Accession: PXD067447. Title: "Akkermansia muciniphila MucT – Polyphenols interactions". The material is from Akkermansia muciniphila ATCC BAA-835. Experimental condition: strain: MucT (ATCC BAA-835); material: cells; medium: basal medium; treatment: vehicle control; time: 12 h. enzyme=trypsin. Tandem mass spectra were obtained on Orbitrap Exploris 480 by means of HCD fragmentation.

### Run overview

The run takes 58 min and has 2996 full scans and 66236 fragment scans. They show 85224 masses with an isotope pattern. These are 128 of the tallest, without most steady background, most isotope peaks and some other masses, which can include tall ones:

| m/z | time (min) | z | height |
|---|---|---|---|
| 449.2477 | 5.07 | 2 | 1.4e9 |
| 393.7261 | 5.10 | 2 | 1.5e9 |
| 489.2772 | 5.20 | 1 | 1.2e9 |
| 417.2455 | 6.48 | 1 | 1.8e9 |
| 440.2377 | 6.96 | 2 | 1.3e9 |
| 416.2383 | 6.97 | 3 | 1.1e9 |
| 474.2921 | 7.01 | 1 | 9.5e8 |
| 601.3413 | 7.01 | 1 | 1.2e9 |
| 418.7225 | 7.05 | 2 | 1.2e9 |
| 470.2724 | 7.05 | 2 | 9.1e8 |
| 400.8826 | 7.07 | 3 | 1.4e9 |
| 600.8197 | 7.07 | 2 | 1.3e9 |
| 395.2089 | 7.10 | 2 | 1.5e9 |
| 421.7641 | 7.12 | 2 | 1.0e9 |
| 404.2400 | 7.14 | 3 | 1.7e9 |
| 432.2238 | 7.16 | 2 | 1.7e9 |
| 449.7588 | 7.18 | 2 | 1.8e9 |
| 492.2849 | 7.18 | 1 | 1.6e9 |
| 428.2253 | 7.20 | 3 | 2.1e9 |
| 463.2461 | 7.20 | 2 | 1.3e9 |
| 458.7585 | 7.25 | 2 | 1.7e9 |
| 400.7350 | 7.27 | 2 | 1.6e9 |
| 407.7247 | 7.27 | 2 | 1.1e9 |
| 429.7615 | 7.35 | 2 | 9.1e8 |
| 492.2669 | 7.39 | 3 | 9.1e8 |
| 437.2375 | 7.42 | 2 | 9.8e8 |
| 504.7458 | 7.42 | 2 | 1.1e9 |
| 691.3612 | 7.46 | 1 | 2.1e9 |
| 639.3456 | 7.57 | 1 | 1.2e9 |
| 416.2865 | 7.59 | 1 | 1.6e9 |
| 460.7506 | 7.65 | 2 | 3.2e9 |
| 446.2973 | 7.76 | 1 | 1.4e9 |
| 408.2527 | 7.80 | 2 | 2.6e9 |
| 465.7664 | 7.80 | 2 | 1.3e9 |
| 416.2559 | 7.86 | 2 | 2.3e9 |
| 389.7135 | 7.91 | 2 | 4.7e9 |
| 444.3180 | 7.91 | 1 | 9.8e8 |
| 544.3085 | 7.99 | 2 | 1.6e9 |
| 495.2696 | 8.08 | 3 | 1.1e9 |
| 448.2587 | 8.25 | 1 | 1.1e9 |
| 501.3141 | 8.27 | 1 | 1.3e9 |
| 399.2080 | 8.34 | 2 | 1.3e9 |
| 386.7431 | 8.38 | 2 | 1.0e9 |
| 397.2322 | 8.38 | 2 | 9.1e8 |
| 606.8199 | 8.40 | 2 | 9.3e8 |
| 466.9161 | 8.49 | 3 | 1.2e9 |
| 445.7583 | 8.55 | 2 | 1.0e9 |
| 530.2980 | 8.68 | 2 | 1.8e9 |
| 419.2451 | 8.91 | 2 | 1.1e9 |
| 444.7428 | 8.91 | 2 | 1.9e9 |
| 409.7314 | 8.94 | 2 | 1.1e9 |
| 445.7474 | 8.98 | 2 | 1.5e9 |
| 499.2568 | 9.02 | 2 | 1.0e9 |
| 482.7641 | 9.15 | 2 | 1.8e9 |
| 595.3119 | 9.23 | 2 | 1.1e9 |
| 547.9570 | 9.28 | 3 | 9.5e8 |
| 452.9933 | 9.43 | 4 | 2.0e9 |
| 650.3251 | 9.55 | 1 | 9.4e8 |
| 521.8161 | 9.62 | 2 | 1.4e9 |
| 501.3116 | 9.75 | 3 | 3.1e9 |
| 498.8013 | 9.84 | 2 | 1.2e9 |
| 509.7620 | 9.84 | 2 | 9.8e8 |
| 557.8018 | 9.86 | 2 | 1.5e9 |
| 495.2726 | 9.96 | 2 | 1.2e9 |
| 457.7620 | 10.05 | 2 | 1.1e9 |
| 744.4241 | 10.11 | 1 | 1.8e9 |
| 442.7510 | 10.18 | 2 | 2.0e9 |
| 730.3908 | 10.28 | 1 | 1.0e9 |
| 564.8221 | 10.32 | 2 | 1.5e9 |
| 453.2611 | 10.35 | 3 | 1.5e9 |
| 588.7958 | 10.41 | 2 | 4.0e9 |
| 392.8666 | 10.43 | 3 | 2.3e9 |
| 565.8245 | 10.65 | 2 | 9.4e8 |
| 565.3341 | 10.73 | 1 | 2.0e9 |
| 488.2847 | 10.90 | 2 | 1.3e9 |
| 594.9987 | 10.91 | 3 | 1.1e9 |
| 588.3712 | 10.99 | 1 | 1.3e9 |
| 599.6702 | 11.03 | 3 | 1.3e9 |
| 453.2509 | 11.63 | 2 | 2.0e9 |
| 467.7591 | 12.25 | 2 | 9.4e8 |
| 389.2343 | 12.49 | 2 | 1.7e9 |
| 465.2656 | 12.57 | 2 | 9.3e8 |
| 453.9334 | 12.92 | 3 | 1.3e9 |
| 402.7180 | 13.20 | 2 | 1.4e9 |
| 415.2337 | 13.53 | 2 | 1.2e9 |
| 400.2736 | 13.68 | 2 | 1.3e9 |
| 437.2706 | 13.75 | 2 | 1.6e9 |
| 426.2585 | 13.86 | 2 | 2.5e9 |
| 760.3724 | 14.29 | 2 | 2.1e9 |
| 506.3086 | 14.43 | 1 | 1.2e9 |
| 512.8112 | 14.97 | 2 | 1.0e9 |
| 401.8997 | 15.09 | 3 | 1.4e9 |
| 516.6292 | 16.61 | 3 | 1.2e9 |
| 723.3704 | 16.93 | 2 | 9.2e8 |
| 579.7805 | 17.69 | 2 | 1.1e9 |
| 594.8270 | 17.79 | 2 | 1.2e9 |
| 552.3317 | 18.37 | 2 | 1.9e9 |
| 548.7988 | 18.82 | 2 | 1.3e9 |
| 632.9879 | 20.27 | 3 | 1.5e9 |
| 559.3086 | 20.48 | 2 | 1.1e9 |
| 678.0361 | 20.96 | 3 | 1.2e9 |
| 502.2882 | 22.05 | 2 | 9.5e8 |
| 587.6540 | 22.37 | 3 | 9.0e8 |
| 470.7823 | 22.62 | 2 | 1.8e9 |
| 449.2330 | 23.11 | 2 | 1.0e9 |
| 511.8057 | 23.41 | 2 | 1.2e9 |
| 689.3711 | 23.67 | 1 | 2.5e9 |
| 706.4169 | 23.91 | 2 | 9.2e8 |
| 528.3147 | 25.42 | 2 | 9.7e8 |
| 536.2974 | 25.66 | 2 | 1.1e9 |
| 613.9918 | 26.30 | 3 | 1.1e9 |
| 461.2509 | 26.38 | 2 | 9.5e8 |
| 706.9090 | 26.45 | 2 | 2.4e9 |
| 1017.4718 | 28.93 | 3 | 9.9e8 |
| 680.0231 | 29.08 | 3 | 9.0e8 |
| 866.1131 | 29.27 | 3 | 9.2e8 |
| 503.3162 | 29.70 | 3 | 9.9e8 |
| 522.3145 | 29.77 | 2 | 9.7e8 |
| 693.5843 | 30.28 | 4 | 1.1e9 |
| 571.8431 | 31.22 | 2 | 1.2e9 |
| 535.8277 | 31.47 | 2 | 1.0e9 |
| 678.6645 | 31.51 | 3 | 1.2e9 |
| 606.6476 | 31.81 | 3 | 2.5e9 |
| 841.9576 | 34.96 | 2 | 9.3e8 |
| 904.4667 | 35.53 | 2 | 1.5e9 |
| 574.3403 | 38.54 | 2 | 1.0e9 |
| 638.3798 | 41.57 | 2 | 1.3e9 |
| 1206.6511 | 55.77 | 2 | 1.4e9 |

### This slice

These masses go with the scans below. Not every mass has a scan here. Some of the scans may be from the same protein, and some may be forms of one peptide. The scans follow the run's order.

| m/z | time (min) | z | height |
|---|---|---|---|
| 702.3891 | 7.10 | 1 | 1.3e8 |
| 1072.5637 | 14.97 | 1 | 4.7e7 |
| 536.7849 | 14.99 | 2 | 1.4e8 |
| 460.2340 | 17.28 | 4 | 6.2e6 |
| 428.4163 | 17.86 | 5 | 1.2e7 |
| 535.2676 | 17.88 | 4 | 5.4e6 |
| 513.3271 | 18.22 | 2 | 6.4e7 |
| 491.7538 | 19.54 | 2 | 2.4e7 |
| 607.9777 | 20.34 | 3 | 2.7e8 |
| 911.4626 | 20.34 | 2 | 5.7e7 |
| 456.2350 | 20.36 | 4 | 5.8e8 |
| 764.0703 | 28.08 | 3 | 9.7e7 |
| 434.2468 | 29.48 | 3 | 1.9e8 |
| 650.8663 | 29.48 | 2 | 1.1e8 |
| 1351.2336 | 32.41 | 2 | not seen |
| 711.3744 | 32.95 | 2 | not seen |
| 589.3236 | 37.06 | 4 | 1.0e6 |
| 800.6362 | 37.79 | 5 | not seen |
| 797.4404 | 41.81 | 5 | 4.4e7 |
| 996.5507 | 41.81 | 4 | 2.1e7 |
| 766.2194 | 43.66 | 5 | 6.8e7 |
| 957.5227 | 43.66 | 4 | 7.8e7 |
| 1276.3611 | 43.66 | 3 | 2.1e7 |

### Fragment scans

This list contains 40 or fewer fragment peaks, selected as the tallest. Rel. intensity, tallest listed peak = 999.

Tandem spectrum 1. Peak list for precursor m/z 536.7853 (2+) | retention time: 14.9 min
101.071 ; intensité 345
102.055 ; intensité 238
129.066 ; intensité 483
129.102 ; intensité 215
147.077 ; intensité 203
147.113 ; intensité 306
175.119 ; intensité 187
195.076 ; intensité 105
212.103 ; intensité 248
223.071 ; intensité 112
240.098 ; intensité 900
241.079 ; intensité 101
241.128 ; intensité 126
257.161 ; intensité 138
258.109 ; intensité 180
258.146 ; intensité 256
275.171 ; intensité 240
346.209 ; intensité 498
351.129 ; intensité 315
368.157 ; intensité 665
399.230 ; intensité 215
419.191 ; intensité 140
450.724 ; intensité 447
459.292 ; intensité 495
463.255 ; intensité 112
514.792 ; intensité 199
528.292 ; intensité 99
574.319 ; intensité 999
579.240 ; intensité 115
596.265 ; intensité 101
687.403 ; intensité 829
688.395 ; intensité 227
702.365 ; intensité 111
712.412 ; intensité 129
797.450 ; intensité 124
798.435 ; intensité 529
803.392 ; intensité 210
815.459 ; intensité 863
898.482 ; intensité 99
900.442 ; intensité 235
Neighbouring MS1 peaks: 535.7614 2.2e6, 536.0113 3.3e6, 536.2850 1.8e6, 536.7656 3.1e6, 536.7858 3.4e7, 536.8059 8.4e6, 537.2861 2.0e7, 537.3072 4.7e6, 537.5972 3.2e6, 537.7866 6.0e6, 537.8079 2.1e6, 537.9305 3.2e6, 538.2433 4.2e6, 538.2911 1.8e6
Plausible peptides:
- EQQLDLAQK [99%]
From: Pyruvate, phosphate dikinase (Amuc_1974, B2UNS1)
Labelled peaks:
574.319 y5
240.098 b2-H2O
815.459 y7
687.403 y6
368.157 b3-H2O
798.435 y7-NH3
346.209 y3
459.292 y4
101.071 immonium Q
147.113 y1
258.146 y2-NH3
275.171 y2
102.055 a1
129.102 y1-H2O
399.230 y7-H2O++
258.109 b2
257.161 y2-H2O
797.450 y7-H2O
463.255 y8-H2O++
241.079 b2-NH3
596.265 b5-H2O

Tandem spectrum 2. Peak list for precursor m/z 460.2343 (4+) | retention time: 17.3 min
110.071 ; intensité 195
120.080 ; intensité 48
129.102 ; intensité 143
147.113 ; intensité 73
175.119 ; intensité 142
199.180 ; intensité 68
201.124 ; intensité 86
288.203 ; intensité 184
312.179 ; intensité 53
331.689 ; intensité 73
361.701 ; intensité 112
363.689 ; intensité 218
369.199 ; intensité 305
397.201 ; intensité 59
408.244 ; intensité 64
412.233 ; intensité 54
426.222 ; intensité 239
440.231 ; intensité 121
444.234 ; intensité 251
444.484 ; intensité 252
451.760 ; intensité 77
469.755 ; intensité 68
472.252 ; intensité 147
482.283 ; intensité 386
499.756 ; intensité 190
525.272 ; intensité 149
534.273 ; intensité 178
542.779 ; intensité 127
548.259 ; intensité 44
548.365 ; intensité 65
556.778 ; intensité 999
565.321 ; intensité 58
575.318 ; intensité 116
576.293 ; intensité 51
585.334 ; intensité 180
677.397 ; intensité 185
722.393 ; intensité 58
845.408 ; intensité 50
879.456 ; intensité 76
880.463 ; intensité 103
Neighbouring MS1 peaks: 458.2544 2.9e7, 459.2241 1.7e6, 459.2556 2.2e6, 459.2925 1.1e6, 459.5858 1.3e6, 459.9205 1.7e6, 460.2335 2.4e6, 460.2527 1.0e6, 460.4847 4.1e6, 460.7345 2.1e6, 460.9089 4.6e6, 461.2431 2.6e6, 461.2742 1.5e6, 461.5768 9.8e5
Plausible peptides:
- RVSELHEFNPM[+15.9949]LGHR [99%]
From: Pyruvate, phosphate dikinase (Amuc_1974, B2UNS1)
Labelled peaks:
556.778 b9++
482.283 y4
369.199 y3
444.484 precursor-CH4SO++++ M+1
444.234 precursor-CH4SO++++
426.222 b7++
363.689 y6++
110.071 immonium H
499.756 b8++
585.334 b5
472.252 b4
175.119 y1
361.701 b6++
331.689 y6-CH4SO++
565.321 y5-CH4SO
722.393 b6
312.179 y2
120.080 b2-NH3++
548.259 b9-NH3++

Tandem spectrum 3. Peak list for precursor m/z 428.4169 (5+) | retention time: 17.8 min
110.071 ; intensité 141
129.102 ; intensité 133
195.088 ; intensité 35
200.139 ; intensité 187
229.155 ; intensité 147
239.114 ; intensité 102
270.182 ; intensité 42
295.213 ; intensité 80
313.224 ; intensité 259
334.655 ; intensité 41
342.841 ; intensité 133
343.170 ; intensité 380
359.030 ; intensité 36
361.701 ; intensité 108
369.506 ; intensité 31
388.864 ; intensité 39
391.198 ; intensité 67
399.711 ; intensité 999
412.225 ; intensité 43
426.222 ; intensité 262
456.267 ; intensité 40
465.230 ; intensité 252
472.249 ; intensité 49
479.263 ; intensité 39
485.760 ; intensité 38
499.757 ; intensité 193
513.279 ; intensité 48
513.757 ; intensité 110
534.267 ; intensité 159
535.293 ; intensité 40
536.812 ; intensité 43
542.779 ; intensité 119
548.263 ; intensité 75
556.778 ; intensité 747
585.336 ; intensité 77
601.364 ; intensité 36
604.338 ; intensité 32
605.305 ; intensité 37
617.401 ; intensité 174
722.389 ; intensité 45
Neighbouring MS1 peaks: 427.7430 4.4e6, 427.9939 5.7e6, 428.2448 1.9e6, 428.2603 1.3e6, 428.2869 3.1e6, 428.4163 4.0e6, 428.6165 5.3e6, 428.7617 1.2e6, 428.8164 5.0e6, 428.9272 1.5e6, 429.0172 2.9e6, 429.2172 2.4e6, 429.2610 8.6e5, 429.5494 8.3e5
Compared with scan 2, this peptide measures about 300.14 Da heavier. Recurring here: that scan's b4, b5, b6, b6++, b7++, b8++ and b9++. Shifted by that mass, divided by the ion's charge: scan 2's y6++ to 513.757 (y9++ here).
Plausible peptides:
- RVSELHEFNPMLGHRGCR [99%]
From: Pyruvate, phosphate dikinase (Amuc_1974, B2UNS1)
Labelled peaks:
399.711 y7++
556.778 b9++
343.170 y6++
426.222 b7++
465.230 y8++
499.757 b8++
110.071 immonium H
342.841 y9+++
513.757 y9++
361.701 b6++
585.336 b5
548.263 b9-NH3++
391.198 y7-NH3++
472.249 b4
722.389 b6
334.655 y6-NH3++
605.305 b10++
195.088 internal GH

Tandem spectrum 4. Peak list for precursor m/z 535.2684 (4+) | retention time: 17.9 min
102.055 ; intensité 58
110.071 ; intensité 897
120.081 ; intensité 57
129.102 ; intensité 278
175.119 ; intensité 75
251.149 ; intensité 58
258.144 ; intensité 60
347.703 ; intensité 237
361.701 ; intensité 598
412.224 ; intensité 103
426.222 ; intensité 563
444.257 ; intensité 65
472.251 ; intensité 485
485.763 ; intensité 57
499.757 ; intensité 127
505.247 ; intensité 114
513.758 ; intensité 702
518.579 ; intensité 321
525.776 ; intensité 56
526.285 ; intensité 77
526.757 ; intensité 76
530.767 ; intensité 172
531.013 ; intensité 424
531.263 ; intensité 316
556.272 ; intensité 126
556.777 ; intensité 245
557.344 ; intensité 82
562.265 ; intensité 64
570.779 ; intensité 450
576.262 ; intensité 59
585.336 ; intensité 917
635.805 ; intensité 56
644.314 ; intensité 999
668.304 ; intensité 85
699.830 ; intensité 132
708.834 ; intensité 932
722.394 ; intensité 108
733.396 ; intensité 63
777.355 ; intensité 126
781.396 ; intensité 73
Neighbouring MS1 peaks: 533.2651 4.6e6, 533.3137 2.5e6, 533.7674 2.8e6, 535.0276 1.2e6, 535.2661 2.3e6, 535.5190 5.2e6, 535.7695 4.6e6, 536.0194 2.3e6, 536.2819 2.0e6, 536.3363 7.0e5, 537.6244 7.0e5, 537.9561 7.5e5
Same neutral mass as scan 3, in a different charge state and at about the same time. Recurring here: scan 3's b4, b5, b6, b6++, b7++, b8++, b9++ and y9++.
Plausible peptides:
- RVSELHEFNPMLGHRGCR [90%]
From: Pyruvate, phosphate dikinase (Amuc_1974, B2UNS1)
Labelled peaks:
644.314 y11++
708.834 y12++
585.336 b5
110.071 immonium H
513.758 y9++
361.701 b6++
426.222 b7++
472.251 b4
570.779 y10++
531.013 precursor-NH3++++
518.579 y13+++
531.263 precursor-NH3++++ M+1
556.777 b9++
530.767 precursor-H2O++++
699.830 y12-H2O++
499.757 b8++
556.272 y14+++
505.247 y9-NH3++
722.394 b6
668.304 y6-NH3
557.344 a5
175.119 y1
781.396 y7-NH3
444.257 a4
562.265 y10-NH3++
102.055 immonium E
251.149 internal LH
120.081 b2-NH3++
635.805 y11-NH3++

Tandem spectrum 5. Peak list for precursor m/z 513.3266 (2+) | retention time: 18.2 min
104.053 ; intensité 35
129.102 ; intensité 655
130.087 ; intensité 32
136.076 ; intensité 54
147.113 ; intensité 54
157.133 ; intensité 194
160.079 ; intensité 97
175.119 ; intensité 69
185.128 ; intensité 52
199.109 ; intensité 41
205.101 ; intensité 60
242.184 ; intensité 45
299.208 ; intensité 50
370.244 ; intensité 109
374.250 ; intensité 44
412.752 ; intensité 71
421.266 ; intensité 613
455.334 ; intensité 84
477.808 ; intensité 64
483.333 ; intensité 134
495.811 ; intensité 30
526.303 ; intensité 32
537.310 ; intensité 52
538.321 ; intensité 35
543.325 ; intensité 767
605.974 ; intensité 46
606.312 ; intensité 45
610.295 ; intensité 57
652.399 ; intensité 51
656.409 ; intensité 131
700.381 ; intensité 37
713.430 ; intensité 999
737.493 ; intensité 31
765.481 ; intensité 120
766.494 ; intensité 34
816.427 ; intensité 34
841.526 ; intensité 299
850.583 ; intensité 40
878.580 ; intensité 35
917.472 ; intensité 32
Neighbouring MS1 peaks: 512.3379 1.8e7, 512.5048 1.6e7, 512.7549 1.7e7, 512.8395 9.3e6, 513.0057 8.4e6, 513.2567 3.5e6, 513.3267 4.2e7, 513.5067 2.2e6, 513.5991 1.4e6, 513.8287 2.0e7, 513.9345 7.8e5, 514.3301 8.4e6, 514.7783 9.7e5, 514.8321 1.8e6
Plausible peptides:
- ALKGLPGTIR [99%]
From: Pyruvate, phosphate dikinase (Amuc_1974, B2UNS1)
Labelled peaks:
713.430 y7
543.325 y5
421.266 y8++
841.526 y8
157.133 a2
483.333 b5
656.409 y6
370.244 b4
455.334 a5
412.752 y8-NH3++
175.119 y1
477.808 y9++
185.128 b2
299.208 internal LKG
242.184 internal LK
526.303 y5-NH3

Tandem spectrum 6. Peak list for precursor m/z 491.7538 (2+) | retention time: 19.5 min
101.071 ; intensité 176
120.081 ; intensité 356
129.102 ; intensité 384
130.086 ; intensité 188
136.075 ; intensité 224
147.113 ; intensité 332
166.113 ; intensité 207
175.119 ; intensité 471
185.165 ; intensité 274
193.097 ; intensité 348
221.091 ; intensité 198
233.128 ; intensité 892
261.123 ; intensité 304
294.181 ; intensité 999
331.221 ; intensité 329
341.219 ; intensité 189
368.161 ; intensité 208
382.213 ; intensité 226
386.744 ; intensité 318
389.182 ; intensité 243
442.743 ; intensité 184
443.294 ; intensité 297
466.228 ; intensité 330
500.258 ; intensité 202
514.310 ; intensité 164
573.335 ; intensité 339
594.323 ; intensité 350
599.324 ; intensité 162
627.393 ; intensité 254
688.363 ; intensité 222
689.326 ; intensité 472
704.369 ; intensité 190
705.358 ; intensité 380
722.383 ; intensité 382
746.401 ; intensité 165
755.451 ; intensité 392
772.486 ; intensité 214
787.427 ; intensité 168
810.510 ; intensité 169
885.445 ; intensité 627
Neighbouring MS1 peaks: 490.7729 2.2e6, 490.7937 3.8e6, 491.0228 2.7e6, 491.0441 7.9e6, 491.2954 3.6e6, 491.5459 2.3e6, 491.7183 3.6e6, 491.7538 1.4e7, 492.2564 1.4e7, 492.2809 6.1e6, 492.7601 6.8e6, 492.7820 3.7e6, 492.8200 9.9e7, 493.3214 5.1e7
Plausible peptides:
- PYQKGDFK [99%]
From: Pyruvate, phosphate dikinase (Amuc_1974, B2UNS1)
Labelled peaks:
294.181 y2
233.128 a2
885.445 y7
689.326 b6
129.102 y1-H2O
722.383 y6
705.358 y6-NH3
120.081 immonium F
594.323 y5
147.113 y1
466.228 y4
261.123 b2
389.182 b3
136.075 immonium Y
704.369 y6-H2O
130.086 y1-NH3
101.071 immonium Q

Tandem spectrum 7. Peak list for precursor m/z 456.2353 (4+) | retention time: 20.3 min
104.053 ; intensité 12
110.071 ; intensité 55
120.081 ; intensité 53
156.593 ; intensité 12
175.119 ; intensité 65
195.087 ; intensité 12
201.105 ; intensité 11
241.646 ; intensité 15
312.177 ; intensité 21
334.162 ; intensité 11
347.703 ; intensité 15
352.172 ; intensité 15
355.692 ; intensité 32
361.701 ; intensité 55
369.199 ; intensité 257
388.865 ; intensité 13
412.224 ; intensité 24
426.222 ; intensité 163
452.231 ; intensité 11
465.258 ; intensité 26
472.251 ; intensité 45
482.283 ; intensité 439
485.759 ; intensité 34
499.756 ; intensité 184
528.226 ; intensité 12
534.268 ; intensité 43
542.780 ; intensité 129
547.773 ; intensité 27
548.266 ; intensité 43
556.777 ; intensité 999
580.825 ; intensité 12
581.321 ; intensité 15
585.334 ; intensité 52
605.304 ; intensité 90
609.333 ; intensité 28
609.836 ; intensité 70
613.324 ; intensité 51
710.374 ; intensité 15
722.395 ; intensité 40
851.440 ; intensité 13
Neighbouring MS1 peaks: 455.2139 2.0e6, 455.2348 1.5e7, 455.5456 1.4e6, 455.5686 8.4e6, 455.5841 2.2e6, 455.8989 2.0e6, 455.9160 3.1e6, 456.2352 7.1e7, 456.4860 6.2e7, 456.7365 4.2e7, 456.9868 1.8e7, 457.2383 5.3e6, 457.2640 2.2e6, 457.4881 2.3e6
Relative to scan 2, this peptide measures about 16.00 Da lighter. Recurring here: scan 2's b6++, b7++, b8++, b9++, y1, y2, y3 and y4. Moved by the same mass, divided by the ion's charge: that scan's y6++ to 355.692.
Plausible peptides:
- RVSELHEFNPMLGHR [99%]
From: Pyruvate, phosphate dikinase (Amuc_1974, B2UNS1)
Labelled peaks:
556.777 b9++
482.283 y4
369.199 y3
499.756 b8++
426.222 b7++
605.304 b10++
175.119 y1
361.701 b6++
110.071 immonium H
120.081 b2-NH3++
585.334 b5
613.324 y5
472.251 b4
548.266 b9-NH3++
722.395 b6
355.692 y6++
547.773 b9-H2O++
465.258 y4-NH3
312.177 y2
241.646 y4++
352.172 y3-NH3
710.374 y6
851.440 b7
195.087 internal GH
104.053 immonium M
156.593 y2++

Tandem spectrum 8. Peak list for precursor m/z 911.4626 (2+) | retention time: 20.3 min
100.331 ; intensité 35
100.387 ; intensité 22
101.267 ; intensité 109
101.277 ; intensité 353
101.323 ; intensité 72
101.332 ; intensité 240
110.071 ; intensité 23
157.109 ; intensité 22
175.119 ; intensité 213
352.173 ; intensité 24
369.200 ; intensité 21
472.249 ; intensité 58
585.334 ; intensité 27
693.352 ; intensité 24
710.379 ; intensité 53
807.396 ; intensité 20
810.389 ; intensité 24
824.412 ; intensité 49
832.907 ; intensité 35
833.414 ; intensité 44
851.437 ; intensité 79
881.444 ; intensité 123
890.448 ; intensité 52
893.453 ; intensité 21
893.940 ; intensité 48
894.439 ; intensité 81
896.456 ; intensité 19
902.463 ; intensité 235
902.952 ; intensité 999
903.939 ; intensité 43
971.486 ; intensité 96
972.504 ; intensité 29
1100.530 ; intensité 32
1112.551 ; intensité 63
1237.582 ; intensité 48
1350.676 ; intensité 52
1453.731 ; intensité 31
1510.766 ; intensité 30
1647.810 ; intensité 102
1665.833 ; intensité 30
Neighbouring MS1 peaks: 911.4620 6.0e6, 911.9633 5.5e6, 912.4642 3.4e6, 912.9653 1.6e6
The same neutral mass as scan 7, in a different charge state and at about the same time. The peaks in common include that scan's b4, b5, b7, y1, y3 and y6.
Plausible peptides:
- RVSELHEFNPMLGHR [99%]
From: Pyruvate, phosphate dikinase (Amuc_1974, B2UNS1)
Labelled peaks:
902.952 precursor-NH3++
902.463 precursor-H2O++
175.119 y1
1647.810 b14
971.486 y8
851.437 b7
1112.551 b9
472.249 b4
710.379 y6
1350.676 y11
824.412 y7
1237.582 y10
833.414 y14++
1100.530 y9
1453.731 b12
1665.833 y14
1510.766 b13
585.334 b5
693.352 y6-NH3
352.173 y3-NH3
110.071 immonium H
157.109 y1-H2O
369.200 y3
807.396 y7-NH3

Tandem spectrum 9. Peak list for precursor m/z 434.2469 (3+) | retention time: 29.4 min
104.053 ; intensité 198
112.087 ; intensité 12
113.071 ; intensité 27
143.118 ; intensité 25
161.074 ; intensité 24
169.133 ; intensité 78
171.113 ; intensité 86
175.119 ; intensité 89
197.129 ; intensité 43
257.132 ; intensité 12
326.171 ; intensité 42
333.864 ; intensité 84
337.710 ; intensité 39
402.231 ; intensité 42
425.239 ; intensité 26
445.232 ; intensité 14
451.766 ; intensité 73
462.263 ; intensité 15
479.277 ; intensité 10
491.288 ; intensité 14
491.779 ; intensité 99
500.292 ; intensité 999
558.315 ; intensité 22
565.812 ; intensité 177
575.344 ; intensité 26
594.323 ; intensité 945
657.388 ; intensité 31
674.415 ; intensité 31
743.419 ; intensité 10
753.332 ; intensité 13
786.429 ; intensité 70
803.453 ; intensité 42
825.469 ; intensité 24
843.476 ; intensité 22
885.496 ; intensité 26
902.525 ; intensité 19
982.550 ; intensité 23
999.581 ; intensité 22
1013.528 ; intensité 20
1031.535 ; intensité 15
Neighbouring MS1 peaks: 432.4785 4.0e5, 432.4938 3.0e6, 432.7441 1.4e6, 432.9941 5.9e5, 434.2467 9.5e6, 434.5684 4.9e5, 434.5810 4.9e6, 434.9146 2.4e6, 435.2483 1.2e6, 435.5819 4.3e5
Plausible peptides:
- IGMPVEVIMRR [99%]
From: Pyruvate, phosphate dikinase (Amuc_1974, B2UNS1)
Labelled peaks:
500.292 y8++
594.323 y10++
104.053 immonium M
565.812 y9++
491.779 y8-NH3++
175.119 y1
171.113 b2
333.864 y8+++
169.133 internal PV-CO
451.766 y7++
786.429 y6-NH3
197.129 internal PV
402.231 y6++
326.171 internal PVE
803.453 y6
337.710 y5++
674.415 y5
657.388 y5-NH3
425.239 internal PVEV
575.344 y4
885.496 y7-NH3
143.118 a2
982.550 y8-NH3
558.315 y4-NH3
999.581 y8
902.525 y7
462.263 y3
491.288 y8-H2O++
445.232 y3-NH3
112.087 immonium R-NH3

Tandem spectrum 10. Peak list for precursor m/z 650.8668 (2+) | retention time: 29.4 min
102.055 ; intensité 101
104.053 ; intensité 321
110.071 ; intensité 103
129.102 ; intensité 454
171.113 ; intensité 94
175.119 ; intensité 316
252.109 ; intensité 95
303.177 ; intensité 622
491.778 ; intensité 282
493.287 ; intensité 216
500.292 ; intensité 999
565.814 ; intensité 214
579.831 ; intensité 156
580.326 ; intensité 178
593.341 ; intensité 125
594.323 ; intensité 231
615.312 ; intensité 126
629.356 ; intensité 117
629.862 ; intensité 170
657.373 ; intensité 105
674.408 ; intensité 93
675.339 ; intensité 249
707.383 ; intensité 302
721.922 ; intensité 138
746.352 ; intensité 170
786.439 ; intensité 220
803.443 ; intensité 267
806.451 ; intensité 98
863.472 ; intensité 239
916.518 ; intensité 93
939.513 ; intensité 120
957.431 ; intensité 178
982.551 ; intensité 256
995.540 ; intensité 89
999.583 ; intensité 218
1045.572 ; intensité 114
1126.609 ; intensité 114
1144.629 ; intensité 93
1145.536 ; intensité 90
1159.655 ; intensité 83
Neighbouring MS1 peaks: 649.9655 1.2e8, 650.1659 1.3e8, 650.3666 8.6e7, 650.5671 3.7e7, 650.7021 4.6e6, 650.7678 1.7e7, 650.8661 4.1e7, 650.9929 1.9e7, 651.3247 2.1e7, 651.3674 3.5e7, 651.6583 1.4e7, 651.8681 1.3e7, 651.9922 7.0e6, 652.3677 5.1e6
Same neutral mass as scan 9, in a different charge state and at about the same time. Shared peaks include scan 9's b2, y1, y5, y8, y8++, y9++ and y10++.
Plausible peptides:
- IGMPVEVIMRR [99%]
From: Pyruvate, phosphate dikinase (Amuc_1974, B2UNS1)
Labelled peaks:
500.292 y8++
104.053 immonium M
175.119 y1
491.778 y8-NH3++
982.551 y8-NH3
594.323 y10++
999.583 y8
565.814 y9++
1126.609 b10
102.055 immonium E
171.113 b2
674.408 y5
Probable second peptide in the scan: LTREDMPNMGVNAFTVR (3+, m/z 650.99): y5 593.341, b5 615.312, y6 707.383, b6 746.352, y7 806.451, y8 863.472

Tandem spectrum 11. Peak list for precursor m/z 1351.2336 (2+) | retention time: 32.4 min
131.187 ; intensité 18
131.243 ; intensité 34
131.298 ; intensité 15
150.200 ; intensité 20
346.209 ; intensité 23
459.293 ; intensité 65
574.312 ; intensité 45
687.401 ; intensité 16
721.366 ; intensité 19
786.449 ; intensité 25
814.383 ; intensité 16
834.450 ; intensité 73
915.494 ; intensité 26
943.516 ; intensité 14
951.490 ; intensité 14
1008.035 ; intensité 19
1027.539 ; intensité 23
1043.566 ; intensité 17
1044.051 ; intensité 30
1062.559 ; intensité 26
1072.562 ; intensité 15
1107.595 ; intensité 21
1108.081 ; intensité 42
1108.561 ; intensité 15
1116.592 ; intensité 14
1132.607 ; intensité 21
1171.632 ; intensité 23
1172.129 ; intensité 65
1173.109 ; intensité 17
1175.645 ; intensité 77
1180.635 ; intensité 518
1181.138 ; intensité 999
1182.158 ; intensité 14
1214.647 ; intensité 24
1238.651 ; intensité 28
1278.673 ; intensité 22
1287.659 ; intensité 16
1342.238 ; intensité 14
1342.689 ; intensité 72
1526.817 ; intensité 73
Relative to scan 1, the neutral mass is about 1628.90 Da heavier. Recurring here: that scan's y3, y4, y5 and y6.
Plausible peptides:
- LLDPPLHEFLPQTKEQQLDLAQK [99%]
From: Pyruvate, phosphate dikinase (Amuc_1974, B2UNS1)
Labelled peaks:
1181.138 y20++ M+1
1180.635 y20++
1175.645 b10
1526.817 y13
1172.129 y20-NH3++
459.293 y4
574.312 y5
1062.559 b9
915.494 b8
786.449 b7
1171.632 y20-H2O++
346.209 y3
1008.035 b17++
721.366 internal PPLHEF
687.401 y6
1072.562 y9
943.516 y8
1342.238 precursor-H2O++

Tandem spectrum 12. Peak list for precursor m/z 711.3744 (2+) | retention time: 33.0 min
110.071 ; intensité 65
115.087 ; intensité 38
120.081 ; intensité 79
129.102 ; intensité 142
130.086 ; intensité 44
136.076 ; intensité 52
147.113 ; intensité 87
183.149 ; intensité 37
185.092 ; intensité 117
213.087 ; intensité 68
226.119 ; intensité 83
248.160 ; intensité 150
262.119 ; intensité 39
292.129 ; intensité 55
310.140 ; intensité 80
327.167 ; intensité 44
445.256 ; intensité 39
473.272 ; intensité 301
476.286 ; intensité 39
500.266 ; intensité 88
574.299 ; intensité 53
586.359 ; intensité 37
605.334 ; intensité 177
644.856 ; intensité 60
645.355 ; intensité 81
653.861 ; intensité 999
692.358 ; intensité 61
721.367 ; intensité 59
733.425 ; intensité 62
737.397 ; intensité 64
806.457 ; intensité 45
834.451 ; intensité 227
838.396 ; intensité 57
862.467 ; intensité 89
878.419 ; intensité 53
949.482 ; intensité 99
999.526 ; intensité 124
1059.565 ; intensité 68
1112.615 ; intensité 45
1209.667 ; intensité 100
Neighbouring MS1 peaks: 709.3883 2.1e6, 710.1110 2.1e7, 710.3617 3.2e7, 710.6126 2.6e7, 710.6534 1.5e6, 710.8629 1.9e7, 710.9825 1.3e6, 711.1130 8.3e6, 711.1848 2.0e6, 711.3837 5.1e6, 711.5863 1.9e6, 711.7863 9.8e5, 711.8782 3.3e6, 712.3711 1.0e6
Plausible peptides:
- DPPLHEFLPQTK [99%]
From: Pyruvate, phosphate dikinase (Amuc_1974, B2UNS1)
Labelled peaks:
653.861 y11++
473.272 y4
605.334 y10++
248.160 y2
129.102 y1-H2O
999.526 y8
185.092 a2
1209.667 y10
949.482 b8
862.467 y7
500.266 y8++
147.113 y1
226.119 internal PQ
645.355 y11-H2O++ M+1
310.140 b3
120.081 immonium F
213.087 b2
110.071 immonium H
737.397 internal PLHEFL
733.425 y6
644.856 y11-H2O++
721.367 internal PPLHEF
292.129 b3-H2O
574.299 internal PPLHE
1112.615 y9
130.086 y1-NH3
327.167 internal PQT
445.256 internal PPLH
586.359 y5

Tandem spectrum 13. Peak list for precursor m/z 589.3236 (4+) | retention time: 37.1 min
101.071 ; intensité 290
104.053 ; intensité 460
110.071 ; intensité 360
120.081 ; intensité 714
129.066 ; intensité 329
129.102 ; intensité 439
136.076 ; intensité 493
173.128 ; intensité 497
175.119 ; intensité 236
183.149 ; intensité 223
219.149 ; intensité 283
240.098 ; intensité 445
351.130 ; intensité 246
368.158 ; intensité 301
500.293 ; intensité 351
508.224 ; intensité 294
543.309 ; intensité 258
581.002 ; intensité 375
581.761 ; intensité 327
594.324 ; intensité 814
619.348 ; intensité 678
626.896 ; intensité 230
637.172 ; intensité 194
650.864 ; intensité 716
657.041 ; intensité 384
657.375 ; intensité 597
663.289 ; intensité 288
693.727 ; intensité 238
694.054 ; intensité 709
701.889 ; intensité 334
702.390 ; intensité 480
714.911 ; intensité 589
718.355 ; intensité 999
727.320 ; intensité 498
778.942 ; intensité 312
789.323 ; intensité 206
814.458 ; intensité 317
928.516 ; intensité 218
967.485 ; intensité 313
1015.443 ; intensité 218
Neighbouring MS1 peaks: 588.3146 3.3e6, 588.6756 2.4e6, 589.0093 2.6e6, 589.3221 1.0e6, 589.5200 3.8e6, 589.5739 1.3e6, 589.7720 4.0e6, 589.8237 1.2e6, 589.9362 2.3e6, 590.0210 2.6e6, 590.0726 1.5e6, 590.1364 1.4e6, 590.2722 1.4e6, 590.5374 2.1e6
Relative to scan 10, this peptide measures about 1053.55 Da heavier. The peaks in common include scan 10's y1, y8++ and y10++.
Plausible peptides:
- EQQLDLAQKIGMPVEVIMRR [99%]
From: Pyruvate, phosphate dikinase (Amuc_1974, B2UNS1)
Labelled peaks:
594.324 y10++
650.864 y11++
619.348 y16+++
657.375 y17+++ M+1
714.911 y12++
104.053 immonium M
240.098 b2-H2O
657.041 y17+++
581.002 y15+++
500.293 y8++
814.458 y14++
778.942 y13++
368.158 b3-H2O
101.071 immonium Q
543.309 y14+++
175.119 y1
928.516 y16++

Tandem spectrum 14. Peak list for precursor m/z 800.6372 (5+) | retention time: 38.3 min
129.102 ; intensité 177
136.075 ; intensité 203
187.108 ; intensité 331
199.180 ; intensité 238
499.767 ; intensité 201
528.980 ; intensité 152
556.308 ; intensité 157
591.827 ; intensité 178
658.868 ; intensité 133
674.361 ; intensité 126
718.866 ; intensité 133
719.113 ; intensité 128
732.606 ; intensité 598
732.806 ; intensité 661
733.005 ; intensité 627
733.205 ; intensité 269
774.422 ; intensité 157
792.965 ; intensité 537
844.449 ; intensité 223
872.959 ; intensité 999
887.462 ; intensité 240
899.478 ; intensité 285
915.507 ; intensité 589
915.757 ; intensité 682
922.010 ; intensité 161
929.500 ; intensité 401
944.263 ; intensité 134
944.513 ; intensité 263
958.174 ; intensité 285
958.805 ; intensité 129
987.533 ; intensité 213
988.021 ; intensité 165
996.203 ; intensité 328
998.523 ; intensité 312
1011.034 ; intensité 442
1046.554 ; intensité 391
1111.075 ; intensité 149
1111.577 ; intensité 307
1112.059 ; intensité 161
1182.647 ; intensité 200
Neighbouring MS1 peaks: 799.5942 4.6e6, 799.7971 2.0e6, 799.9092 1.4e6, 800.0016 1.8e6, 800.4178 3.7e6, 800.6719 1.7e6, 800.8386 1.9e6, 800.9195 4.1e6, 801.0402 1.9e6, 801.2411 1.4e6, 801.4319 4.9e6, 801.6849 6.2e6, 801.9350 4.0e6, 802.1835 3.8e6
Plausible peptides:
- LLDPPLHEFLPQTKEQQLDLAQKIGM[+15.9949]PVEVIMRR [35%]
- LLDPPLHEFLPQTKEQQLDLAQKIGMPVEVIM[+15.9949]RR [25%]
From: Pyruvate, phosphate dikinase (Amuc_1974, B2UNS1), if the peptide is right
Labelled peaks, assuming the first:
915.507 b8
199.180 a2
658.868 y11++

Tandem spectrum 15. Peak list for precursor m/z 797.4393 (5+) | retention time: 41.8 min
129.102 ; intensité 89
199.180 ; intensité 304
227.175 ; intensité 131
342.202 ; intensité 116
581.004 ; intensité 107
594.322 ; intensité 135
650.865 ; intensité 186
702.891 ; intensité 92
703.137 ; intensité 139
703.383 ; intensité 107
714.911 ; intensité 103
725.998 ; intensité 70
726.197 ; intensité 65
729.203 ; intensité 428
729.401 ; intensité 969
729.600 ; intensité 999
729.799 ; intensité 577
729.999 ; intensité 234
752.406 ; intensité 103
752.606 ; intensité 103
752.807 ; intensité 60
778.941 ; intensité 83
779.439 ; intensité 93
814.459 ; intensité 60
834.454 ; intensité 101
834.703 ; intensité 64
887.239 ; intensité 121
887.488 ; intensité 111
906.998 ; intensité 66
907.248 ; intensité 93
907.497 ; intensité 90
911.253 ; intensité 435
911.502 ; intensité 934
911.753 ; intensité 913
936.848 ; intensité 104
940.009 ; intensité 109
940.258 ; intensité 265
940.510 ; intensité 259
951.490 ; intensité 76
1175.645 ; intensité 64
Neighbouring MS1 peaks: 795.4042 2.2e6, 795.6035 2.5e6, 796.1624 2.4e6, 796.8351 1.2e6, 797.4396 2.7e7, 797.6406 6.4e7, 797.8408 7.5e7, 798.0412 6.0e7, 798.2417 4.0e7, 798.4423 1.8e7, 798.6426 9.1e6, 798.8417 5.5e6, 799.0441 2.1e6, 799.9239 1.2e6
Relative to scan 13, this peptide measures about 1628.89 Da heavier. Shared peaks include scan 13's y10++, y11++, y12++, y13++, y14++ and y15+++.
Plausible peptides:
- LLDPPLHEFLPQTKEQQLDLAQKIGMPVEVIMRR [90%]
From: Pyruvate, phosphate dikinase (Amuc_1974, B2UNS1)
Labelled peaks:
729.600 y31^5 M+2
729.401 y31^5 M+1
729.799 y31^5 M+3
729.203 y31^5
199.180 a2
650.865 y11++
594.322 y10++
227.175 b2
342.202 b3
581.004 y15+++
936.848 y24+++
714.911 y12++
779.439 y13++ M+1
778.941 y13++
1175.645 b10
814.459 y14++

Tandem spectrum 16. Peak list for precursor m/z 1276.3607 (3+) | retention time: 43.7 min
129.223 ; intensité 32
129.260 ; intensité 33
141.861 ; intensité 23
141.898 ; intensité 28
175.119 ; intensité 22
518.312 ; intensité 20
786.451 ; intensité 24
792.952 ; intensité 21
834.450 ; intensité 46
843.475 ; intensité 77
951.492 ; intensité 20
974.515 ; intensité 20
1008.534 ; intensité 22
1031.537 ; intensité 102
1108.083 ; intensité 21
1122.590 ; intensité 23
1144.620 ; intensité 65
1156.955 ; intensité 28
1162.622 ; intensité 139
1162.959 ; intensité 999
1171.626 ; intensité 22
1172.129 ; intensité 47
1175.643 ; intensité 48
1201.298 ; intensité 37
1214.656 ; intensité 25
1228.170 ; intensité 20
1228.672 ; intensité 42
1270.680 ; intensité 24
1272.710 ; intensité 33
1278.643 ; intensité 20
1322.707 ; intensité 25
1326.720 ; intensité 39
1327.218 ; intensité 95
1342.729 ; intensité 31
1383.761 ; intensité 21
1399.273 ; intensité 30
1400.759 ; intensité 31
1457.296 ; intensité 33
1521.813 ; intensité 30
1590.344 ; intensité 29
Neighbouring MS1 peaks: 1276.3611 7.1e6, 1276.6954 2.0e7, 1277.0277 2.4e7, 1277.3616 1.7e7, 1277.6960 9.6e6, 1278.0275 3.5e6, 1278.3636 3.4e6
Plausible peptides:
- LLDPPLHEFLPQTKEQQLDLAQKIGMPVEVIMR [90%]
From: Pyruvate, phosphate dikinase (Amuc_1974, B2UNS1)
Labelled peaks:
1162.622 y30+++
1031.537 y9
1327.218 y23++ M+1
843.475 y7
1144.620 y10
1175.643 b10
1326.720 y23++
1400.759 b12
786.451 b7
1270.680 precursor-NH3+++
175.119 y1
792.952 y14++
974.515 y8
518.312 y4

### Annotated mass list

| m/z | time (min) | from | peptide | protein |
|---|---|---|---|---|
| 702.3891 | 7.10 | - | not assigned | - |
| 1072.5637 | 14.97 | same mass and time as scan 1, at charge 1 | EQQLDLAQK | Pyruvate, phosphate dikinase (B2UNS1) |
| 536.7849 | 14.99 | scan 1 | EQQLDLAQK | Pyruvate, phosphate dikinase (B2UNS1) |
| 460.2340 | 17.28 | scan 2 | RVSELHEFNPM[+15.9949]LGHR | Pyruvate, phosphate dikinase (B2UNS1) |
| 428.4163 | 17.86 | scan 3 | RVSELHEFNPMLGHRGCR | Pyruvate, phosphate dikinase (B2UNS1) |
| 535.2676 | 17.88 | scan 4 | RVSELHEFNPMLGHRGCR | Pyruvate, phosphate dikinase (B2UNS1) |
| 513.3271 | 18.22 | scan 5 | ALKGLPGTIR | Pyruvate, phosphate dikinase (B2UNS1) |
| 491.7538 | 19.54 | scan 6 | PYQKGDFK | Pyruvate, phosphate dikinase (B2UNS1) |
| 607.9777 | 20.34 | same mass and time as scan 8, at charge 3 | RVSELHEFNPMLGHR | Pyruvate, phosphate dikinase (B2UNS1) |
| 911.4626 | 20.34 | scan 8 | RVSELHEFNPMLGHR | Pyruvate, phosphate dikinase (B2UNS1) |
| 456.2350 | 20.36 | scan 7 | RVSELHEFNPMLGHR | Pyruvate, phosphate dikinase (B2UNS1) |
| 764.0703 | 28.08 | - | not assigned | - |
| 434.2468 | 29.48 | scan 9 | IGMPVEVIMRR | Pyruvate, phosphate dikinase (B2UNS1) |
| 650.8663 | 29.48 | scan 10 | IGMPVEVIMRR | Pyruvate, phosphate dikinase (B2UNS1) |
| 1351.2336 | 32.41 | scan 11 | LLDPPLHEFLPQTKEQQLDLAQK | Pyruvate, phosphate dikinase (B2UNS1) |
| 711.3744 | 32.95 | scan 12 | DPPLHEFLPQTK | Pyruvate, phosphate dikinase (B2UNS1) |
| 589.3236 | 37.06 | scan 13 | EQQLDLAQKIGMPVEVIMRR | Pyruvate, phosphate dikinase (B2UNS1) |
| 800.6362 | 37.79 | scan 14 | LLDPPLHEFLPQTKEQQLDLAQKIGM[+15.9949]PVEVIMRR (only a guess) | Pyruvate, phosphate dikinase (B2UNS1), if the peptide is right |
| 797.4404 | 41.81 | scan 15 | LLDPPLHEFLPQTKEQQLDLAQKIGMPVEVIMRR | Pyruvate, phosphate dikinase (B2UNS1) |
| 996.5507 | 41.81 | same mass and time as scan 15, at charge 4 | LLDPPLHEFLPQTKEQQLDLAQKIGMPVEVIMRR | Pyruvate, phosphate dikinase (B2UNS1) |
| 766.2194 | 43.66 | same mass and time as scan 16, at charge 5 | LLDPPLHEFLPQTKEQQLDLAQKIGMPVEVIMR | Pyruvate, phosphate dikinase (B2UNS1) |
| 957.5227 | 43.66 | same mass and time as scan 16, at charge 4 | LLDPPLHEFLPQTKEQQLDLAQKIGMPVEVIMR | Pyruvate, phosphate dikinase (B2UNS1) |
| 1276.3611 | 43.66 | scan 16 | LLDPPLHEFLPQTKEQQLDLAQKIGMPVEVIMR | Pyruvate, phosphate dikinase (B2UNS1) |

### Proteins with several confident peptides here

- Scans 1, 2, 3, 4, 5, 6, 7, 8, 9, 10, 11, 12, 13, 15 and 16: 11 peptides of Pyruvate, phosphate dikinase (Amuc_1974, B2UNS1). These scans cover residues 636-643 and 648-708 of its 914 residues. Scan 14 may belong here too.